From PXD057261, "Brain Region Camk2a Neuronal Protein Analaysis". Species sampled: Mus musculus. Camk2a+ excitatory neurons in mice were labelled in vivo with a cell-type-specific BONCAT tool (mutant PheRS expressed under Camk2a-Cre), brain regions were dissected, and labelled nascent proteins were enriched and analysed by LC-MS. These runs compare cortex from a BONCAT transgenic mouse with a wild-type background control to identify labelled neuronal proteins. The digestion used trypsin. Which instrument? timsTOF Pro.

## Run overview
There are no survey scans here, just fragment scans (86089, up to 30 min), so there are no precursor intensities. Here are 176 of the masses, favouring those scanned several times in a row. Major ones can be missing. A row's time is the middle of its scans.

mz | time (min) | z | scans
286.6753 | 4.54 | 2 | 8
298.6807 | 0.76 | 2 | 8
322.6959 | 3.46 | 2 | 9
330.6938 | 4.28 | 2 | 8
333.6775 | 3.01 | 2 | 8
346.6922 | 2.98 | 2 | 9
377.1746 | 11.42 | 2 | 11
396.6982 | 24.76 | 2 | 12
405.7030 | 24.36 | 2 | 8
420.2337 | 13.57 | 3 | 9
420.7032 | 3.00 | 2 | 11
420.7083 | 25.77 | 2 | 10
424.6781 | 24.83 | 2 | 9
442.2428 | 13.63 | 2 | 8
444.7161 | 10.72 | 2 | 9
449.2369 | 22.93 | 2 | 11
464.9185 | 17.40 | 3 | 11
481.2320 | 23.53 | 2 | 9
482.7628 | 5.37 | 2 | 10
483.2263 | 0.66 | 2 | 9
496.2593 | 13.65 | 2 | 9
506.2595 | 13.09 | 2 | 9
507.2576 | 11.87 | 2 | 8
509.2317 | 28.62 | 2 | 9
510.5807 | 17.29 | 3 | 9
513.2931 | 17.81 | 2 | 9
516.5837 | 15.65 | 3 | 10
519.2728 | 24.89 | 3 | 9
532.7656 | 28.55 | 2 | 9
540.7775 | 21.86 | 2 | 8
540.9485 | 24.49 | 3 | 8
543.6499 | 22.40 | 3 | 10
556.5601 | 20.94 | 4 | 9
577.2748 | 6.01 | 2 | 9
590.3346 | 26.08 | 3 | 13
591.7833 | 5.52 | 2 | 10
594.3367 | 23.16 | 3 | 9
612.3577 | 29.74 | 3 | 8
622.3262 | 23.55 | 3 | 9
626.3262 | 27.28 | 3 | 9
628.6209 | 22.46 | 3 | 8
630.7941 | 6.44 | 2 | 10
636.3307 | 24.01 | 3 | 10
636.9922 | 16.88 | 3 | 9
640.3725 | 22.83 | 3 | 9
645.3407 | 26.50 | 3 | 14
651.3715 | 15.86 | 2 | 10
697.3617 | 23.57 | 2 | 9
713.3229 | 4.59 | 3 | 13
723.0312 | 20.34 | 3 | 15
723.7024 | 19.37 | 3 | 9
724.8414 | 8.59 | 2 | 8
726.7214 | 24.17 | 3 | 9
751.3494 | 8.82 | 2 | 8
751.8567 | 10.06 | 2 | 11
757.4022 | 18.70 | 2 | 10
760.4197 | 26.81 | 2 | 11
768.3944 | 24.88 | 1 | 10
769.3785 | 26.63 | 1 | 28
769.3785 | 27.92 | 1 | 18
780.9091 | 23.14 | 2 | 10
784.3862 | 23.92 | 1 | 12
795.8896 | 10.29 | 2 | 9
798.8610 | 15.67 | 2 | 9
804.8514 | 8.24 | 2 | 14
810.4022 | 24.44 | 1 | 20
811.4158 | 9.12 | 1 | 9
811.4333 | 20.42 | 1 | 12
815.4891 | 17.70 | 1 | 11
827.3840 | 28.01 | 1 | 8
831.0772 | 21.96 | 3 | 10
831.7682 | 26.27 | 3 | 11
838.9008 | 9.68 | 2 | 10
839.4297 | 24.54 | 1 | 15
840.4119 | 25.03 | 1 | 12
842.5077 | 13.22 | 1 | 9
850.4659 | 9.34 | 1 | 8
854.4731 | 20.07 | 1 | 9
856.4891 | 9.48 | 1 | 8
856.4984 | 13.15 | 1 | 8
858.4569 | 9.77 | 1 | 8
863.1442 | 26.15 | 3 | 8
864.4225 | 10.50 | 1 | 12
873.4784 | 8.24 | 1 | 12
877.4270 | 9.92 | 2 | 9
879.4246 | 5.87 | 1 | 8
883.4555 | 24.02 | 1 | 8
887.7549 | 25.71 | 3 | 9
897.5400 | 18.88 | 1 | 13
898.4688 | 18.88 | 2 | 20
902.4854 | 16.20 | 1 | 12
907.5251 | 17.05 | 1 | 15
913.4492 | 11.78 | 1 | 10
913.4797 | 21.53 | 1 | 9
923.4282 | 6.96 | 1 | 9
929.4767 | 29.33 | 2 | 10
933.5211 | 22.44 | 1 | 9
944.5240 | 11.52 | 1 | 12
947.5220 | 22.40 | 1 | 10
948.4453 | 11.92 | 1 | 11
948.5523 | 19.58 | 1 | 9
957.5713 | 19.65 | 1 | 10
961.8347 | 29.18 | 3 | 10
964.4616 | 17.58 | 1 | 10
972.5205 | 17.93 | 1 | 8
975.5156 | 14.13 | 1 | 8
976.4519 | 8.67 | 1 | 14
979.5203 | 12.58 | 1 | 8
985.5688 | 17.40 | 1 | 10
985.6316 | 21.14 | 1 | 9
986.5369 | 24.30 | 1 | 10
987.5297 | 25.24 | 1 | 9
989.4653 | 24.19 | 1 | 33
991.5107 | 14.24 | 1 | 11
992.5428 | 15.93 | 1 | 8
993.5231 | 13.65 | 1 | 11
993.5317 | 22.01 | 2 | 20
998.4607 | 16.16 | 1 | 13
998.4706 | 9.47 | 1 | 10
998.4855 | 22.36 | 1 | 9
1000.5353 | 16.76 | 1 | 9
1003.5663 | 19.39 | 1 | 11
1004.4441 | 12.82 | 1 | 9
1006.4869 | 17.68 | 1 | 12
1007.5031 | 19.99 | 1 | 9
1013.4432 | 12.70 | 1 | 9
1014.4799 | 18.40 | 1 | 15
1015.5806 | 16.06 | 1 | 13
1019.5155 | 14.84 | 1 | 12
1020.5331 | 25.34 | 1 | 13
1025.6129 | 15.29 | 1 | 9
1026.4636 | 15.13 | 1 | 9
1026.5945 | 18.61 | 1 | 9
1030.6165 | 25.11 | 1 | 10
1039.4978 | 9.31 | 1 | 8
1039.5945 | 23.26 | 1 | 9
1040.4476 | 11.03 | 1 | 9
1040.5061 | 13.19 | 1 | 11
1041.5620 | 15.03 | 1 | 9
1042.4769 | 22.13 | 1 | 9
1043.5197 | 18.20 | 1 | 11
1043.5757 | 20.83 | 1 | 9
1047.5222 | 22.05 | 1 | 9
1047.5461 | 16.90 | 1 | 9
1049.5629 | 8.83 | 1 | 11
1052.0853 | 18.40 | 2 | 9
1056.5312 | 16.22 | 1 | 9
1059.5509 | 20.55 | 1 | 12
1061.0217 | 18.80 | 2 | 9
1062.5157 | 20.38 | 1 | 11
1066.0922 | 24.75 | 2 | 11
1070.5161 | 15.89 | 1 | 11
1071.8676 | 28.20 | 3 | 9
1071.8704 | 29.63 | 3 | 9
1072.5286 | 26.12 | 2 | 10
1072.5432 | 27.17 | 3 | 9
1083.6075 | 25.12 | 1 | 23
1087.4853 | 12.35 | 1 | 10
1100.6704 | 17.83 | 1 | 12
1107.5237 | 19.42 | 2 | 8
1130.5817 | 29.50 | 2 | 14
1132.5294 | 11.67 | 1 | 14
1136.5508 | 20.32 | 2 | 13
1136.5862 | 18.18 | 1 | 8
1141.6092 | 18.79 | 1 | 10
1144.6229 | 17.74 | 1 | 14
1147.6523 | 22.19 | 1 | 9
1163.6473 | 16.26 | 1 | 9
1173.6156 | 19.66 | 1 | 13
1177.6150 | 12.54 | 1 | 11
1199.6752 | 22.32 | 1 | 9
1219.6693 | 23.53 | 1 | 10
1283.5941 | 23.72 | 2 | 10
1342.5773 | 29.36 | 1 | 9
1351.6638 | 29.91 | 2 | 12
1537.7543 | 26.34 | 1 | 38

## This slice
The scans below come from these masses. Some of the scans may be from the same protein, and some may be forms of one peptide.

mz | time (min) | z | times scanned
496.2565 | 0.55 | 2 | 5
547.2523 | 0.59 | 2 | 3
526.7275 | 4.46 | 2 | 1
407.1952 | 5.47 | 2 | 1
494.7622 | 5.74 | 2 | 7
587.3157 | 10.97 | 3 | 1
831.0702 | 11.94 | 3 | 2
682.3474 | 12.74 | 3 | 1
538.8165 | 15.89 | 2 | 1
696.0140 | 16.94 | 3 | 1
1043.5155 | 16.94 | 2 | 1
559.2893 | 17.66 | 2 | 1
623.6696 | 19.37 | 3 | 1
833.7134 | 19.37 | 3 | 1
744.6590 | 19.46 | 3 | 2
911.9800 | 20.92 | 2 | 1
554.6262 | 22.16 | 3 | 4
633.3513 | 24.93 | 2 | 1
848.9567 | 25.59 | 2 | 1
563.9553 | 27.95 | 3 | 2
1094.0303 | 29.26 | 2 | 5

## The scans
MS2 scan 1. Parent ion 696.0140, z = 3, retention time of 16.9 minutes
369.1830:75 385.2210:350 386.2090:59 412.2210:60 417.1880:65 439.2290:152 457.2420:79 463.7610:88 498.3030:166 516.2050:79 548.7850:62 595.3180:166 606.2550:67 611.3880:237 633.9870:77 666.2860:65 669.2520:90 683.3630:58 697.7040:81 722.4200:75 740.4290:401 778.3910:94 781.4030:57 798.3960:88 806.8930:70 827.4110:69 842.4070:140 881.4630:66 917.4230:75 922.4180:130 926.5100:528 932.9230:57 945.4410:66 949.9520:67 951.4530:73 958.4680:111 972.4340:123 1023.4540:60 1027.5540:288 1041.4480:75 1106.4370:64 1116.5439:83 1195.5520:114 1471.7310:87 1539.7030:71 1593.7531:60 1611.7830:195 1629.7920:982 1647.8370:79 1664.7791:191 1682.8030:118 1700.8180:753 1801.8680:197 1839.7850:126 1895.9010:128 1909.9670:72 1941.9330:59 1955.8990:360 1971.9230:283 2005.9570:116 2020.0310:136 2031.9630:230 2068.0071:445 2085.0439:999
Candidate: LGNTAGTENNSTWELIHTK (very high)
Matched peaks: 385.22: y3 +HTK | 498.30: y4 +I | 611.39: y5 +L | 740.43: y6 +E | 926.51: y7 +W | 463.76: y7^2 | 1027.55: y8 +T | 1471.73: y12 | 1629.79: y14 +GT | 1700.82: y15 +A | 1801.87: y16 +T | 958.47: y17^2 +N | 386.21: b4 | 457.24: b5 +A | 972.43: b10 | 722.42: y6-H2O | 548.79: y9-H2O^2 | 1611.78: y14-H2O | 806.89: y14-NH3^2 | 1682.80: y15-H2O | 842.41: y15-NH3^2 | 949.95: y17-NH3^2 | 1955.90: y18-NH3 | 369.18: b4-NH3 | 439.23: b5-H2O | 1041.45: b11-H2O

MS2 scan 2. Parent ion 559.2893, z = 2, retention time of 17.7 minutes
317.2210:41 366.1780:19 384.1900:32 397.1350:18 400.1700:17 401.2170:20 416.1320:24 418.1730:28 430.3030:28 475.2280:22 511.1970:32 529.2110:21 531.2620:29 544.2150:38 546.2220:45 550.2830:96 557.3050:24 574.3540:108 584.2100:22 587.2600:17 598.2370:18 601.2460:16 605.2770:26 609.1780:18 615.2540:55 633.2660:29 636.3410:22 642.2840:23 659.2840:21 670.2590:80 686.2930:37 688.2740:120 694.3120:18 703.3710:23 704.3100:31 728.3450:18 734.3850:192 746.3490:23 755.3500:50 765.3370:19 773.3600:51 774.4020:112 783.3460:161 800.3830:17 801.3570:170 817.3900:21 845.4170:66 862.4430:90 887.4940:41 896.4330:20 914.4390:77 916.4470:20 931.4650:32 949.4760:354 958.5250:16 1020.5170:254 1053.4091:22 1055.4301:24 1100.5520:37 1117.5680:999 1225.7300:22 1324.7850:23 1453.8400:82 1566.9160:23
Candidate: PASQC(+57.02)GSLIGK (very high)
Matched peaks: 317.22: y3 +IGK | 430.30: y4 +L | 574.35: y6 +GS | 734.39: y7 +C(+57.02) | 862.44: y8 +Q | 949.48: y9 +S | 1020.52: y10 +A | 384.19: b4 | 544.22: b5 +C(+57.02) | 601.25: b6 +G | 688.27: b7 +S | 801.36: b8 +L | 914.44: b9 +I | 845.42: y8-NH3 | 931.47: y9-H2O | 366.18: b4-H2O | 584.21: b6-NH3 | 670.26: b7-H2O | 783.35: b8-H2O | 896.43: b9-H2O | 773.36: a8 | 550.28: parent-H2O^2 | 1117.57: parent | 418.17: int C(+57.02)GSL

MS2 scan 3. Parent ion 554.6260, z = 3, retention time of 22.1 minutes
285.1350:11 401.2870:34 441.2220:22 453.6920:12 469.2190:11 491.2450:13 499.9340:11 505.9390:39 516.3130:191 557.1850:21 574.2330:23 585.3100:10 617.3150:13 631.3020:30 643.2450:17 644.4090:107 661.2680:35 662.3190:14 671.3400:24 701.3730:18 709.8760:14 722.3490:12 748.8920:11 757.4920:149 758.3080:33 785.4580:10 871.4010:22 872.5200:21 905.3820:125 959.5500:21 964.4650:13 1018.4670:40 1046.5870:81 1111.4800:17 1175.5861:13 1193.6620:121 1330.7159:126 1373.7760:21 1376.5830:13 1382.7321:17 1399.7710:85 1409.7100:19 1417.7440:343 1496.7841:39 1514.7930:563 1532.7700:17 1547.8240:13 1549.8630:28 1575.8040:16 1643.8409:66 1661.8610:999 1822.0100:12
Candidate: FPSHFSSDLKDLLR (very high)
Matched peaks: 401.29: y3 +LLR | 516.31: y4 +D | 644.41: y5 +K | 757.49: y6 +L | 872.52: y7 +D | 959.55: y8 +S | 1046.59: y9 +S | 1193.66: y10 +F | 1330.72: y11 +H | 1417.74: y12 +S | 1514.79: y13 +P | 469.22: b4 | 905.38: b8 | 1018.47: b9 +L | 631.30: b11^2 +KD | 1496.78: y13-H2O | 748.89: y13-H2O^2 | 441.22: a4 | 1661.86: parent | 285.14: int HF

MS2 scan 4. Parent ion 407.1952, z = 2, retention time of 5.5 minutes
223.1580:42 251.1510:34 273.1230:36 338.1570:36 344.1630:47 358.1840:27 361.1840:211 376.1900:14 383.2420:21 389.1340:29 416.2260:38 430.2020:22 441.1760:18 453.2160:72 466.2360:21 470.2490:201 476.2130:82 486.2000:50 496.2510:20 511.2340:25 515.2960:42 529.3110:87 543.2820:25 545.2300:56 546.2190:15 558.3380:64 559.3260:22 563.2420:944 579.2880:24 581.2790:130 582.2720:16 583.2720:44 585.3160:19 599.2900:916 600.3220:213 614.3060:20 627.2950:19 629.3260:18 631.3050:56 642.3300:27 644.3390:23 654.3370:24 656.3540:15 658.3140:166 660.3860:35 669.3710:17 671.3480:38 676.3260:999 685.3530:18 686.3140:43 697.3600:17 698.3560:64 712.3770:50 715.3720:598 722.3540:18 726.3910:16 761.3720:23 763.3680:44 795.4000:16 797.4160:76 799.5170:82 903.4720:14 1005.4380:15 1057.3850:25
Candidate: HLSDADR (very high)
Matched peaks: 361.18: y3 +ADR | 476.21: y4 +D | 563.24: y5 +S | 676.33: y6 +L | 251.15: b2 +HL | 453.22: b4 +SD | 273.12: y2-NH3 | 344.16: y3-NH3 | 545.23: y5-H2O | 546.22: y5-NH3 | 658.31: y6-H2O | 223.16: a2 | 389.13: int SDAD

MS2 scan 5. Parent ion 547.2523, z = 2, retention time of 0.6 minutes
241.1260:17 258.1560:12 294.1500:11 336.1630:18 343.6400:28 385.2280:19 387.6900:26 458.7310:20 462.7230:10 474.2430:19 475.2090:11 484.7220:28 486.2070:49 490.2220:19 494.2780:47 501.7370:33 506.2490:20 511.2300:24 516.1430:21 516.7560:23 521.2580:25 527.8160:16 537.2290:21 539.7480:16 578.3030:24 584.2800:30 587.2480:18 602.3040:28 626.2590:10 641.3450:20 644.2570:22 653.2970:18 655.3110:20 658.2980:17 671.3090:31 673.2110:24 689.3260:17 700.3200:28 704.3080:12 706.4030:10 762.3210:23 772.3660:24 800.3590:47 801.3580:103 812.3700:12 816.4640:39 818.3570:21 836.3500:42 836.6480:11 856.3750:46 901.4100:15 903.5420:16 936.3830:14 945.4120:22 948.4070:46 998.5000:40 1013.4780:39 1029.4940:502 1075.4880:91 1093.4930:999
Candidate: TRPNDSEM(+15.99)K (high)
Matched peaks: 294.15: y2 +M(+15.99)K | 836.35: y7 | 258.16: b2 +TR | 584.28: b5 +PND | 671.31: b6 +S | 336.16: b6^2 | 800.36: b7 +E | 241.13: b2-NH3 | 653.30: b6-H2O | 772.37: a7 | 1093.49: parent

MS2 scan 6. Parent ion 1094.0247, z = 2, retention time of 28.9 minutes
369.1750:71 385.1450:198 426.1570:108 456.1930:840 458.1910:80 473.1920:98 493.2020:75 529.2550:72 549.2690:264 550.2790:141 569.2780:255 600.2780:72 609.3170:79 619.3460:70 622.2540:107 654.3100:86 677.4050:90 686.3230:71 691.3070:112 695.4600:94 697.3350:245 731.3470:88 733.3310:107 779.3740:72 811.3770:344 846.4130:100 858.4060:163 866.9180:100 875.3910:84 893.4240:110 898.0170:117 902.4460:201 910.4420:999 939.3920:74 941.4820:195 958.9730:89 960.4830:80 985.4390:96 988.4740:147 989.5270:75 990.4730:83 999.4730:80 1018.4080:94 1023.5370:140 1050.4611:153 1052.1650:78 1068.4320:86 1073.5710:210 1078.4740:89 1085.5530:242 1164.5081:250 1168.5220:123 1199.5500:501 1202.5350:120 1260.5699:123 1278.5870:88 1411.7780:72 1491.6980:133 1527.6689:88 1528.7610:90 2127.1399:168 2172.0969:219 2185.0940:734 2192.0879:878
Candidate: C(+57.02)Q(-17.03)LALQNVLNDSDDGDVSLK (low)
Matched peaks: 1050.46: y10 | 1164.51: y11 +N | 456.19: b4 | 569.28: b5 +L | 697.34: b6 +Q | 811.38: b7 +N | 910.44: b8 +V | 1023.54: b9 +L | 1260.57: y12-NH3 | 893.42: b8-NH3

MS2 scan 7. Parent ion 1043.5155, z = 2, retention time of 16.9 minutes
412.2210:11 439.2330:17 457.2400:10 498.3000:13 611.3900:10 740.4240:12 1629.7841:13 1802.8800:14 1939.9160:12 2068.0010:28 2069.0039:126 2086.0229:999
The same neutral mass as scan 1, in a different charge state and at about the same time. Shared peaks include scan 1's b5, y4, y5, y6 and y14.
Candidate: LGNTAGTENNSTWELIHTK (high)
Matched peaks: 498.30: y4 | 611.39: y5 +L | 740.42: y6 +E | 1629.78: y14 | 457.24: b5 | 1939.92: b18 | 439.23: b5-H2O | 2086.02: parent

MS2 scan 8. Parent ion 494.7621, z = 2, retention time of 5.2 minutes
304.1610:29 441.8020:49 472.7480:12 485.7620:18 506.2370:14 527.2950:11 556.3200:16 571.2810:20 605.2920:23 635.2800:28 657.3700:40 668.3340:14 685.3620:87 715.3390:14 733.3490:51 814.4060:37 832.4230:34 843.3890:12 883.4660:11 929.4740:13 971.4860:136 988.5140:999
Candidate: RVQTAEER (very high)
Matched peaks: 304.16: y2 +ER | 605.29: y5 +TAE | 733.35: y6 +Q | 832.42: y7 +V | 556.32: b5 | 685.36: b6 +E | 814.41: b7 +E | 715.34: y6-H2O | 668.33: b6-NH3 | 657.37: a6 | 485.76: parent-H2O^2 | 988.51: parent

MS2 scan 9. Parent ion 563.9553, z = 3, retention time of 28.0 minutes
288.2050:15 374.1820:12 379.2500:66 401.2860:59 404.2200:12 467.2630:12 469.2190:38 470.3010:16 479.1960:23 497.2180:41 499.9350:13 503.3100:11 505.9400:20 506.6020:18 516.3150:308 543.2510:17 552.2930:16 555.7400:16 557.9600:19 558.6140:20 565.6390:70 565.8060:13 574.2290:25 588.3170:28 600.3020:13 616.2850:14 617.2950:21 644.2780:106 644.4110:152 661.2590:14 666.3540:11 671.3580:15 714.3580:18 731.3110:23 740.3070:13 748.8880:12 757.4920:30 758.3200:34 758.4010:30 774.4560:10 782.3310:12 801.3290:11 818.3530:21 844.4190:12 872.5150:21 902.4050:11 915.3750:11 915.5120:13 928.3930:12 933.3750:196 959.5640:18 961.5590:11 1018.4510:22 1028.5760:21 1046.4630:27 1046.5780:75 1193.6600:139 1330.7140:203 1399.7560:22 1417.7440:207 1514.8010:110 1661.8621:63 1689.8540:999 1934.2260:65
Compared with scan 3, the neutral mass is about 27.99 Da heavier. Shared peaks include scan 3's y6, y7, y8, y9, y10, y11, y12 and y13. Shifted by that mass: scan 3's b4 to 497.22, b8 to 933.38, b9 to 1046.46.
Candidate: (+27.99)-FPSHFSSDLKDLLR (high)
Matched peaks: 288.21: y2 +LR | 401.29: y3 +L | 516.32: y4 +D | 644.41: y5 +K | 757.49: y6 +L | 379.25: y6^2 | 872.52: y7 +D | 959.56: y8 +S | 1046.58: y9 +S | 1193.66: y10 +F | 1330.71: y11 +H | 1417.74: y12 +S | 1514.80: y13 +P | 497.22: b4 | 644.28: b5 +F | 731.31: b6 +S | 818.35: b7 +S | 933.38: b8 +D | 1046.46: b9 +L | 1028.58: y9-H2O | 588.32: y10-H2O^2 | 1399.76: y12-H2O | 748.89: y13-H2O^2 | 479.20: b4-H2O | 915.38: b8-H2O | 469.22: a4 | 616.29: a5 | 557.96: parent-H2O^3 | 1689.85: parent | 470.30: int LKDL

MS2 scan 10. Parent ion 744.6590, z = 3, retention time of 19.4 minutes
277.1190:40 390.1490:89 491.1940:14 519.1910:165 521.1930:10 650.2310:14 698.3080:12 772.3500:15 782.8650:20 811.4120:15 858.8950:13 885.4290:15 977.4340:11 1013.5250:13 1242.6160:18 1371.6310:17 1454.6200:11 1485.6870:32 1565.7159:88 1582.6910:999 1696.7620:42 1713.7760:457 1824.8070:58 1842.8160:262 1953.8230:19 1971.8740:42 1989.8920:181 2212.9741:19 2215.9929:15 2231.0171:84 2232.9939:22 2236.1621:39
Candidate: no peptide assigned

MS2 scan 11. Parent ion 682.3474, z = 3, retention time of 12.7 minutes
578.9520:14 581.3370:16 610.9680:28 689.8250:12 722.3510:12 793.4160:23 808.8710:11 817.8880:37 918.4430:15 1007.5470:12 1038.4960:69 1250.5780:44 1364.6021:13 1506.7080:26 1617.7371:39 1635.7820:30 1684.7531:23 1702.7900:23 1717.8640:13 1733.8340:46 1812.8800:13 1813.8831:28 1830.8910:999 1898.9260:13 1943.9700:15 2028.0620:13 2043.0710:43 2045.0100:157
Candidate: TLPVQQKPDC(+57.02)RPYWEK (very high)
Matched peaks: 722.35: y5 | 689.83: y10^2 | 1506.71: y11 +Q | 817.89: y12^2 +Q | 1733.83: y13 +V | 1830.89: y14 +P | 610.97: y14^3 | 1943.97: y15 +L | 1007.55: b9 | 1898.93: b15 | 1617.74: y12-NH3 | 1812.88: y14-H2O | 2045.01: parent | 581.34: int PVQQK | 1813.88: y14-H2O iso1

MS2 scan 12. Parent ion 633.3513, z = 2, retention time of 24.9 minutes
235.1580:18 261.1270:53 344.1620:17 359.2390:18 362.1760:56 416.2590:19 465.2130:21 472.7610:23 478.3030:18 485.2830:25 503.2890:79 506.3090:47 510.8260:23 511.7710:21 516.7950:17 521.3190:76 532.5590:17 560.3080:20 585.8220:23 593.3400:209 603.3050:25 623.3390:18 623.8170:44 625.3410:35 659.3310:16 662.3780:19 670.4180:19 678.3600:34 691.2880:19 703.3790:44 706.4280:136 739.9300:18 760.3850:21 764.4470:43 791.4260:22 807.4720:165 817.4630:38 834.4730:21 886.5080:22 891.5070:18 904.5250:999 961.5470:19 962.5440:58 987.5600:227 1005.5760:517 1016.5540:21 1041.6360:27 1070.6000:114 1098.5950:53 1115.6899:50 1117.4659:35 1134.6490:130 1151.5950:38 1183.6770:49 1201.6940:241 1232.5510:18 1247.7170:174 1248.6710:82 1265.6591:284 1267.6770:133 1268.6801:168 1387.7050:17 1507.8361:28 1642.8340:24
Candidate: LM(+15.99)TPTLSFLAR (very high)
Matched peaks: 359.24: y3 +LAR | 506.31: y4 +F | 593.34: y5 +S | 706.43: y6 +L | 807.47: y7 +T | 904.53: y8 +P | 1005.58: y9 +T | 503.29: y9^2 | 261.13: b2 +LM(+15.99) | 362.18: b3 +T | 760.39: b7 | 886.51: y8-H2O | 987.56: y9-H2O | 344.16: b3-H2O

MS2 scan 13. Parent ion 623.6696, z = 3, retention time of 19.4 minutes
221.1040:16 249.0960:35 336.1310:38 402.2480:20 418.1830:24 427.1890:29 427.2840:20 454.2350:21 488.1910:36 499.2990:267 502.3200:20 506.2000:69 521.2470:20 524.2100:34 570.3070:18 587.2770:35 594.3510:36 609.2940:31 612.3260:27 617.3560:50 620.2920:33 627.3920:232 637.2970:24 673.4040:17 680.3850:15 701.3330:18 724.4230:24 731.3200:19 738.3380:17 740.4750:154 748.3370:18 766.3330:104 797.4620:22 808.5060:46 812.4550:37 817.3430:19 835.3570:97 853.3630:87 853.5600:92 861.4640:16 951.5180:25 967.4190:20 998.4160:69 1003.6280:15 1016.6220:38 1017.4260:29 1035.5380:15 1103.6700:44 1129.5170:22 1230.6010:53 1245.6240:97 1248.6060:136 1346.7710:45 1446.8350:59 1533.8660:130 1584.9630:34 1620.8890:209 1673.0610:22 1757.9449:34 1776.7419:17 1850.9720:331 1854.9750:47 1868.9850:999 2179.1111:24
Candidate: (-17.03)-QHSSTLESYLIKPVQR (very high)
Matched peaks: 402.25: y3 +VQR | 499.30: y4 +P | 627.39: y5 +K | 740.48: y6 +I | 853.56: y7 +L | 427.28: y7^2 | 1016.62: y8 +Y | 1103.67: y9 +S | 673.40: y11^2 +LE | 1446.84: y12 +T | 1533.87: y13 +S | 1620.89: y14 +S | 1757.94: y15 +H | 249.10: b2 +(-17.03)-QH | 336.13: b3 +S | 524.21: b5 +ST | 637.30: b6 +L | 766.33: b7 +E | 853.36: b8 +S | 427.19: b8^2 | 1129.52: b10 +YL | 506.20: b5-H2O | 748.34: b7-H2O | 835.36: b8-H2O | 418.18: b8-H2O^2 | 998.42: b9-H2O | 221.10: a2 | 738.34: a7 | 1868.99: parent

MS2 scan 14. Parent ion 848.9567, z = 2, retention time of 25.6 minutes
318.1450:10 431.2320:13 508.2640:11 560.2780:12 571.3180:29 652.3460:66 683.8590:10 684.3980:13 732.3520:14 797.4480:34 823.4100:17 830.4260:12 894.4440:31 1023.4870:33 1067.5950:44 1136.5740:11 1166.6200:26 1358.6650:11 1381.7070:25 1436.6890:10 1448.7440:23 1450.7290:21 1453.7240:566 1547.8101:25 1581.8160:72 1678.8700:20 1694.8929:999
Candidate: no confident match
Some peaks fit a peptide that may have been co-isolated: LKPGYLEATVDWFR [z=2] - 508.26: y3 | 823.41: y6 | 894.44: y7 | 1023.49: y8 | 1136.57: y9 | 1581.82: y13

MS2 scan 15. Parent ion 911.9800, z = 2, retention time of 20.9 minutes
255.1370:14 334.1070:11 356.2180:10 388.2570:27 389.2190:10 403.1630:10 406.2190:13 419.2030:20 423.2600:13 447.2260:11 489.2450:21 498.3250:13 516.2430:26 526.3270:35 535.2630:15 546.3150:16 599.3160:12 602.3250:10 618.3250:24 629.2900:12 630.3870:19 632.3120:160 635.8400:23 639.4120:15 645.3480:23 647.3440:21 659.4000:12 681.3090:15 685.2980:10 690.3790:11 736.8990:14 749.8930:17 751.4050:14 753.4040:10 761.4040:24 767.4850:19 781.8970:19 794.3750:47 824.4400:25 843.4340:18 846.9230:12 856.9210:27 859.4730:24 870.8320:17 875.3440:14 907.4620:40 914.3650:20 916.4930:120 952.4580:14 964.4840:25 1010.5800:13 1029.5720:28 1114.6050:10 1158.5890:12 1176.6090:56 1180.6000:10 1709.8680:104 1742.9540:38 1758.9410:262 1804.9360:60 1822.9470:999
Candidate: IFGESIM(+15.99)IGVKPC(+57.02)IDK (very high)
Matched peaks: 535.26: y4 | 632.31: y5 +P | 859.47: y7 +VK | 916.49: y8 +G | 1029.57: y9 +I | 1176.61: y10 +M(+15.99) | 645.35: y11^2 +I | 781.90: y14^2 +GES | 1709.87: y15 +F | 447.23: b4 | 647.34: b6 +SI | 794.38: b7 +M(+15.99) | 907.46: b8 +I | 964.48: b9 +G | 1158.59: y10-H2O | 846.92: y15-NH3^2 | 516.24: b5-H2O | 635.84: b12-H2O^2 | 1822.95: parent

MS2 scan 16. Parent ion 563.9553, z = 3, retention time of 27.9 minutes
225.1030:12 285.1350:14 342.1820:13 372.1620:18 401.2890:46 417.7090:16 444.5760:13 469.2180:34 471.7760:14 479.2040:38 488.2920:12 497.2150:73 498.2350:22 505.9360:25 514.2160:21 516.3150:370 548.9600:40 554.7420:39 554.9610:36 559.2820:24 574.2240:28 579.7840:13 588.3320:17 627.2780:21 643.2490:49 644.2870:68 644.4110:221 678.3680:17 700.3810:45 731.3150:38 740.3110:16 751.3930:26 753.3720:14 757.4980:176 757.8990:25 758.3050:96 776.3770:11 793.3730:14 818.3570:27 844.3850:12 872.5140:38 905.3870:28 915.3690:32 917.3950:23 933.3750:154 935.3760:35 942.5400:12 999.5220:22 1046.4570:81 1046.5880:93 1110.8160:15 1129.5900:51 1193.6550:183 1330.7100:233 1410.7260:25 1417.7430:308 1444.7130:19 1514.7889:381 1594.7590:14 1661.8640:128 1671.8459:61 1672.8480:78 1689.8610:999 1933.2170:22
The same precursor as scan 9 and at about the same time. The peaks in common include scan 9's y5, y6, y7, y9, y10, y11, y12 and y13.
Candidate: (+27.99)-FPSHFSSDLKDLLR (high)
Matched peaks: 401.29: y3 +LLR | 516.32: y4 +D | 644.41: y5 +K | 757.50: y6 +L | 872.51: y7 +D | 1046.59: y9 +SS | 1193.66: y10 +F | 1330.71: y11 +H | 1417.74: y12 +S | 1514.79: y13 +P | 757.90: y13^2 | 497.22: b4 | 644.29: b5 +F | 731.32: b6 +S | 818.36: b7 +S | 933.38: b8 +D | 1046.46: b9 +L | 942.54: y8-NH3 | 588.33: y10-H2O^2 | 700.38: y12-H2O^2 | 479.20: b4-H2O | 915.37: b8-H2O | 469.22: a4 | 1689.86: parent | 285.14: int HF

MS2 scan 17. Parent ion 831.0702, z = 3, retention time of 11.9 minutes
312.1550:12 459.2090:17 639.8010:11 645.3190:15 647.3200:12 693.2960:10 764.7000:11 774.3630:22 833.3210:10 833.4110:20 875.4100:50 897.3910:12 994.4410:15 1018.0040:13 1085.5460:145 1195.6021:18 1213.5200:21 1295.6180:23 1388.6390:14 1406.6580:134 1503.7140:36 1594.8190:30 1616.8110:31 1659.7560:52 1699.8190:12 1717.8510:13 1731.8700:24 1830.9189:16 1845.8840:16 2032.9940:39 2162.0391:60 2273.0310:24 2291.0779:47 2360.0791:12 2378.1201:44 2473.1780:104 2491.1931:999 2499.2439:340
Candidate: ISEESDVHPVGQQPLTESGEQPK (very high)
Matched peaks: 645.32: y6 | 774.36: y7 +E | 875.41: y8 +T | 1085.55: y10 +PL | 1594.82: y15 | 1731.87: y16 +H | 1830.92: y17 +V | 2032.99: y19 +SD | 2162.04: y20 +E | 2291.08: y21 +E | 2378.12: y22 +S | 459.21: b4 | 897.39: b8 | 994.44: b9 +P | 639.80: b12^2 +VGQ | 1406.66: b13 +Q | 1503.71: b14 +P | 1616.81: b15 +L | 1717.85: b16 +T | 1195.60: y11-H2O | 2360.08: y22-H2O | 312.16: b3-H2O | 1388.64: b13-H2O | 1699.82: b16-H2O | 2491.19: parent

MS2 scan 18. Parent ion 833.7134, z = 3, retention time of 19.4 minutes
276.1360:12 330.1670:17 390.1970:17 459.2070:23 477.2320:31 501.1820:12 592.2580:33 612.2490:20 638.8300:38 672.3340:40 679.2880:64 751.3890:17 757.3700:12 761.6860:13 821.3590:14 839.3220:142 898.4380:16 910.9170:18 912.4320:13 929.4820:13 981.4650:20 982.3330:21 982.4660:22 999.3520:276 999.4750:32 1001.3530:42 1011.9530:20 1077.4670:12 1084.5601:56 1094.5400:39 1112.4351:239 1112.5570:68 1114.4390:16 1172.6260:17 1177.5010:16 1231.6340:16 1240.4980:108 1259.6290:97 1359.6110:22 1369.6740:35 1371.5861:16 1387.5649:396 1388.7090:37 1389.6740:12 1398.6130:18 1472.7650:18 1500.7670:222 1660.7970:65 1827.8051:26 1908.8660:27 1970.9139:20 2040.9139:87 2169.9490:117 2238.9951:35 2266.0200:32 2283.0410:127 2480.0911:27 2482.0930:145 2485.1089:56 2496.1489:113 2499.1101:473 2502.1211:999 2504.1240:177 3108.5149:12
Candidate: SEIEGRPETIFQLC(+57.02)C(+57.02)SDSENK (very high)
Matched peaks: 390.20: y3 +ENK | 477.23: y4 +S | 592.26: y5 +D | 679.29: y6 +S | 839.32: y7 +C(+57.02) | 999.35: y8 +C(+57.02) | 1112.44: y9 +L | 1240.50: y10 +Q | 1387.56: y11 +F | 1827.81: y15 | 2040.91: y17 +GR | 2169.95: y18 +E | 2283.04: y19 +I | 761.69: y19^3 | 330.17: b3 +SEI | 459.21: b4 +E | 672.33: b6 +GR | 898.44: b8 +PE | 999.48: b9 +T | 1112.56: b10 +I | 1259.63: b11 +F | 1500.77: b13 +QL | 1660.80: b14 +C(+57.02) | 910.92: b15^2 +C(+57.02) | 1011.95: b17^2 +SD | 2239.00: b19 +SE | 982.33: y8-NH3 | 2266.02: y19-NH3 | 981.47: b9-H2O | 1094.54: b10-H2O | 1369.67: b12-H2O | 1084.56: a10 | 1231.63: a11 | 2499.11: parent | 276.14: int FQ | 982.47: b9-H2O iso1

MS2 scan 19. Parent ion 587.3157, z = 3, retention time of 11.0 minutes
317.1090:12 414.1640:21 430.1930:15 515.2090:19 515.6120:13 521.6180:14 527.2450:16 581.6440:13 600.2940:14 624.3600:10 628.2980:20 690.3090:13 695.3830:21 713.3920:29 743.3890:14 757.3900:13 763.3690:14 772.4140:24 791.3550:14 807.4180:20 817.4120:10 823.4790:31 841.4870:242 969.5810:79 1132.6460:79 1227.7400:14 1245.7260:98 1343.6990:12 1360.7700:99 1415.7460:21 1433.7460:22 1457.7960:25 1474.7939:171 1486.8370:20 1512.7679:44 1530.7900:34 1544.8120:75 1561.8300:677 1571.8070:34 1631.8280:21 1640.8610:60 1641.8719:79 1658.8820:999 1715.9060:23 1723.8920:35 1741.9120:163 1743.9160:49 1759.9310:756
Candidate: TPSNDLYKPLRAEGAK (very high)
Matched peaks: 841.49: y8 | 969.58: y9 +K | 1132.65: y10 +Y | 1245.73: y11 +L | 1474.79: y13 +ND | 1561.83: y14 +S | 1658.88: y15 +P | 515.21: b5 | 628.30: b6 +L | 791.36: b7 +Y | 743.39: b13^2 | 807.42: b15^2 +GA | 823.48: y8-H2O | 1544.81: y14-NH3 | 772.41: y14-H2O^2 | 1640.86: y15-H2O | 600.29: a6 | 581.64: parent-NH3^3 | 1759.93: parent | 317.11: int SND | 414.16: int PSND | 430.19: int SNDL | 527.25: int PSNDL | 690.31: int PSNDLY | 1641.87: y15-H2O iso1

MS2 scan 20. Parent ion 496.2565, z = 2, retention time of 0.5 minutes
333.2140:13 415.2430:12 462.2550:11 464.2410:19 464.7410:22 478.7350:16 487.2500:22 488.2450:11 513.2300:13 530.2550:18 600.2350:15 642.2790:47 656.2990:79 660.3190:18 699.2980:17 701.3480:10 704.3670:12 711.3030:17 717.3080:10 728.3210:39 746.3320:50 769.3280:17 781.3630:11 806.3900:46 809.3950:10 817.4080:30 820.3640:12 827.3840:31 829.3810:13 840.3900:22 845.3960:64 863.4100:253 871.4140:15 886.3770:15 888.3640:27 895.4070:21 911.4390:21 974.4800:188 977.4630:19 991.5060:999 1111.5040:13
Candidate: KGSEQESVK (very high)
Matched peaks: 333.21: y3 +SVK | 462.26: y4 +E | 806.39: y7 +SEQ | 863.41: y8 +G | 530.26: b5 | 746.33: b7 +ES | 845.40: b8 +V | 701.35: y6-H2O | 513.23: b5-NH3 | 642.28: b6-NH3 | 728.32: b7-H2O | 827.38: b8-H2O | 817.41: a8 | 487.25: parent-H2O^2 | 991.51: parent

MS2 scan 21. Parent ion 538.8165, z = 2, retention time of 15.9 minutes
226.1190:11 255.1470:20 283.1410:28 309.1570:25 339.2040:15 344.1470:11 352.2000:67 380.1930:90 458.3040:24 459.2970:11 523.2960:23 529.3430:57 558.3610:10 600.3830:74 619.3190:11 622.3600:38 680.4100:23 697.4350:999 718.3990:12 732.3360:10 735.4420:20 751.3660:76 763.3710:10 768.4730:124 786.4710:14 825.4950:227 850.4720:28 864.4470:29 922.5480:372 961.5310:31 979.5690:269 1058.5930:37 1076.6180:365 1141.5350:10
Candidate: PGPGAPAAVLAR (very high)
Matched peaks: 458.30: y4 | 529.34: y5 +A | 600.38: y6 +A | 697.44: y7 +P | 768.47: y8 +A | 825.50: y9 +G | 922.55: y10 +P | 979.57: y11 +G | 309.16: b4 | 380.19: b5 +A | 619.32: b8 +PAA | 680.41: y7-NH3 | 352.20: a5 | 1076.62: parent | 226.12: int PGA | 283.14: int GPGA | 339.20: int PAAV

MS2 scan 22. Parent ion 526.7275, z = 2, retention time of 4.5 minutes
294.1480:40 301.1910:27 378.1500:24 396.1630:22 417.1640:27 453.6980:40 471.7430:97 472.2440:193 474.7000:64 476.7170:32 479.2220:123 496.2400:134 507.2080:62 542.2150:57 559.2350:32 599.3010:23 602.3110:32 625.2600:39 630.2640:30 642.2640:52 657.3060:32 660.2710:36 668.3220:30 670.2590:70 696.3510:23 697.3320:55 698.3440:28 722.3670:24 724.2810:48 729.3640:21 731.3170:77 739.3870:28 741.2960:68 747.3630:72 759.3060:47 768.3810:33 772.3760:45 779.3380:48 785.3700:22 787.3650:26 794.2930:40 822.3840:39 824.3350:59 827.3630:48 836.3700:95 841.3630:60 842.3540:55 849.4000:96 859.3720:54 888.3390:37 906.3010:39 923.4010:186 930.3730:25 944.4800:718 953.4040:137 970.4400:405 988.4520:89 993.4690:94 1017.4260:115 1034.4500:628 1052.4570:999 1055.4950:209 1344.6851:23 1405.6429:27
Candidate: ESGNHYAM(+15.99)K (high)
Matched peaks: 294.15: y2 +M(+15.99)K | 836.37: y7 | 923.40: y8 +S | 759.31: b7 | 772.38: y7-CH4SO | 670.26: b6-H2O | 741.30: b7-H2O

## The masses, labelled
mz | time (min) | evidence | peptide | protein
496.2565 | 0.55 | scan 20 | KGSEQESVK | Prkaca
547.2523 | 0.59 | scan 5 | TRPNDSEM(+15.99)K | Mybbp1a
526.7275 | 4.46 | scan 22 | ESGNHYAM(+15.99)K | Prkaca
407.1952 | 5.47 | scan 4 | HLSDADR | Tiam2
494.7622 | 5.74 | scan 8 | RVQTAEER | Fto
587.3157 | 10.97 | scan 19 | TPSNDLYKPLRAEGAK | Pdcd6ip
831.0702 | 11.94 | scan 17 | ISEESDVHPVGQQPLTESGEQPK | Tiam2
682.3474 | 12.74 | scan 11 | TLPVQQKPDC(+57.02)RPYWEK | Fto
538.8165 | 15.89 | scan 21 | PGPGAPAAVLAR | Map7d1
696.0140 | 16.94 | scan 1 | LGNTAGTENNSTWELIHTK | Tiam2
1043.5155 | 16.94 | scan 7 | LGNTAGTENNSTWELIHTK | Tiam2
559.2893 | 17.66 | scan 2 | PASQC(+57.02)GSLIGK | Pcbp2 (or a close relative)
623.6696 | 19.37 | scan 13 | (-17.03)-QHSSTLESYLIKPVQR | Tiam2
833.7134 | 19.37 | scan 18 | SEIEGRPETIFQLC(+57.02)C(+57.02)SDSENK | Tiam2
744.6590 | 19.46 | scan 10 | unlabelled | -
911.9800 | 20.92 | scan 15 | IFGESIM(+15.99)IGVKPC(+57.02)IDK | Nup35
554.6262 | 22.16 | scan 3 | FPSHFSSDLKDLLR | Prkaca (or a close relative)
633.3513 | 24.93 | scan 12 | LM(+15.99)TPTLSFLAR | Map7d1
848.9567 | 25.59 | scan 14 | unlabelled | -
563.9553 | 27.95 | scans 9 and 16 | (+27.99)-FPSHFSSDLKDLLR | Prkaca (or a close relative)
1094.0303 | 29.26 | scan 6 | C(+57.02)Q(-17.03)LALQNVLNDSDDGDVSLK (only a guess) | Fto, if the peptide is right

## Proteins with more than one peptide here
- Scans 1, 4, 7, 13, 17 and 18: 5 peptides of Rho guanine nucleotide exchange factor TIAM2 (Tiam2, Q6ZPF3). These scans cover residues 1114-1120, 1257-1272, 1425-1464 and 1618-1640 of its 1715 residues.
- Scans 3, 9, 16, 20 and 22: 3 peptides of cAMP-dependent protein kinase catalytic subunit alpha (Prkaca, P05132). These scans cover residues 9-17, 65-73 and 258-271 of its 351 residues. 1 of the peptides could also come from a close relative.
- Scans 8 and 11: 2 peptides of Alpha-ketoglutarate-dependent dioxygenase FTO (Fto, Q8BGW1). These scans cover residues 3-10 and 460-475 of its 502 residues. Scan 6 may belong here too.
- Scans 12 and 21: 2 peptides of MAP7 domain-containing protein 1 (Map7d1, A2AJI0). These scans cover residues 9-20 and 302-312 of its 846 residues.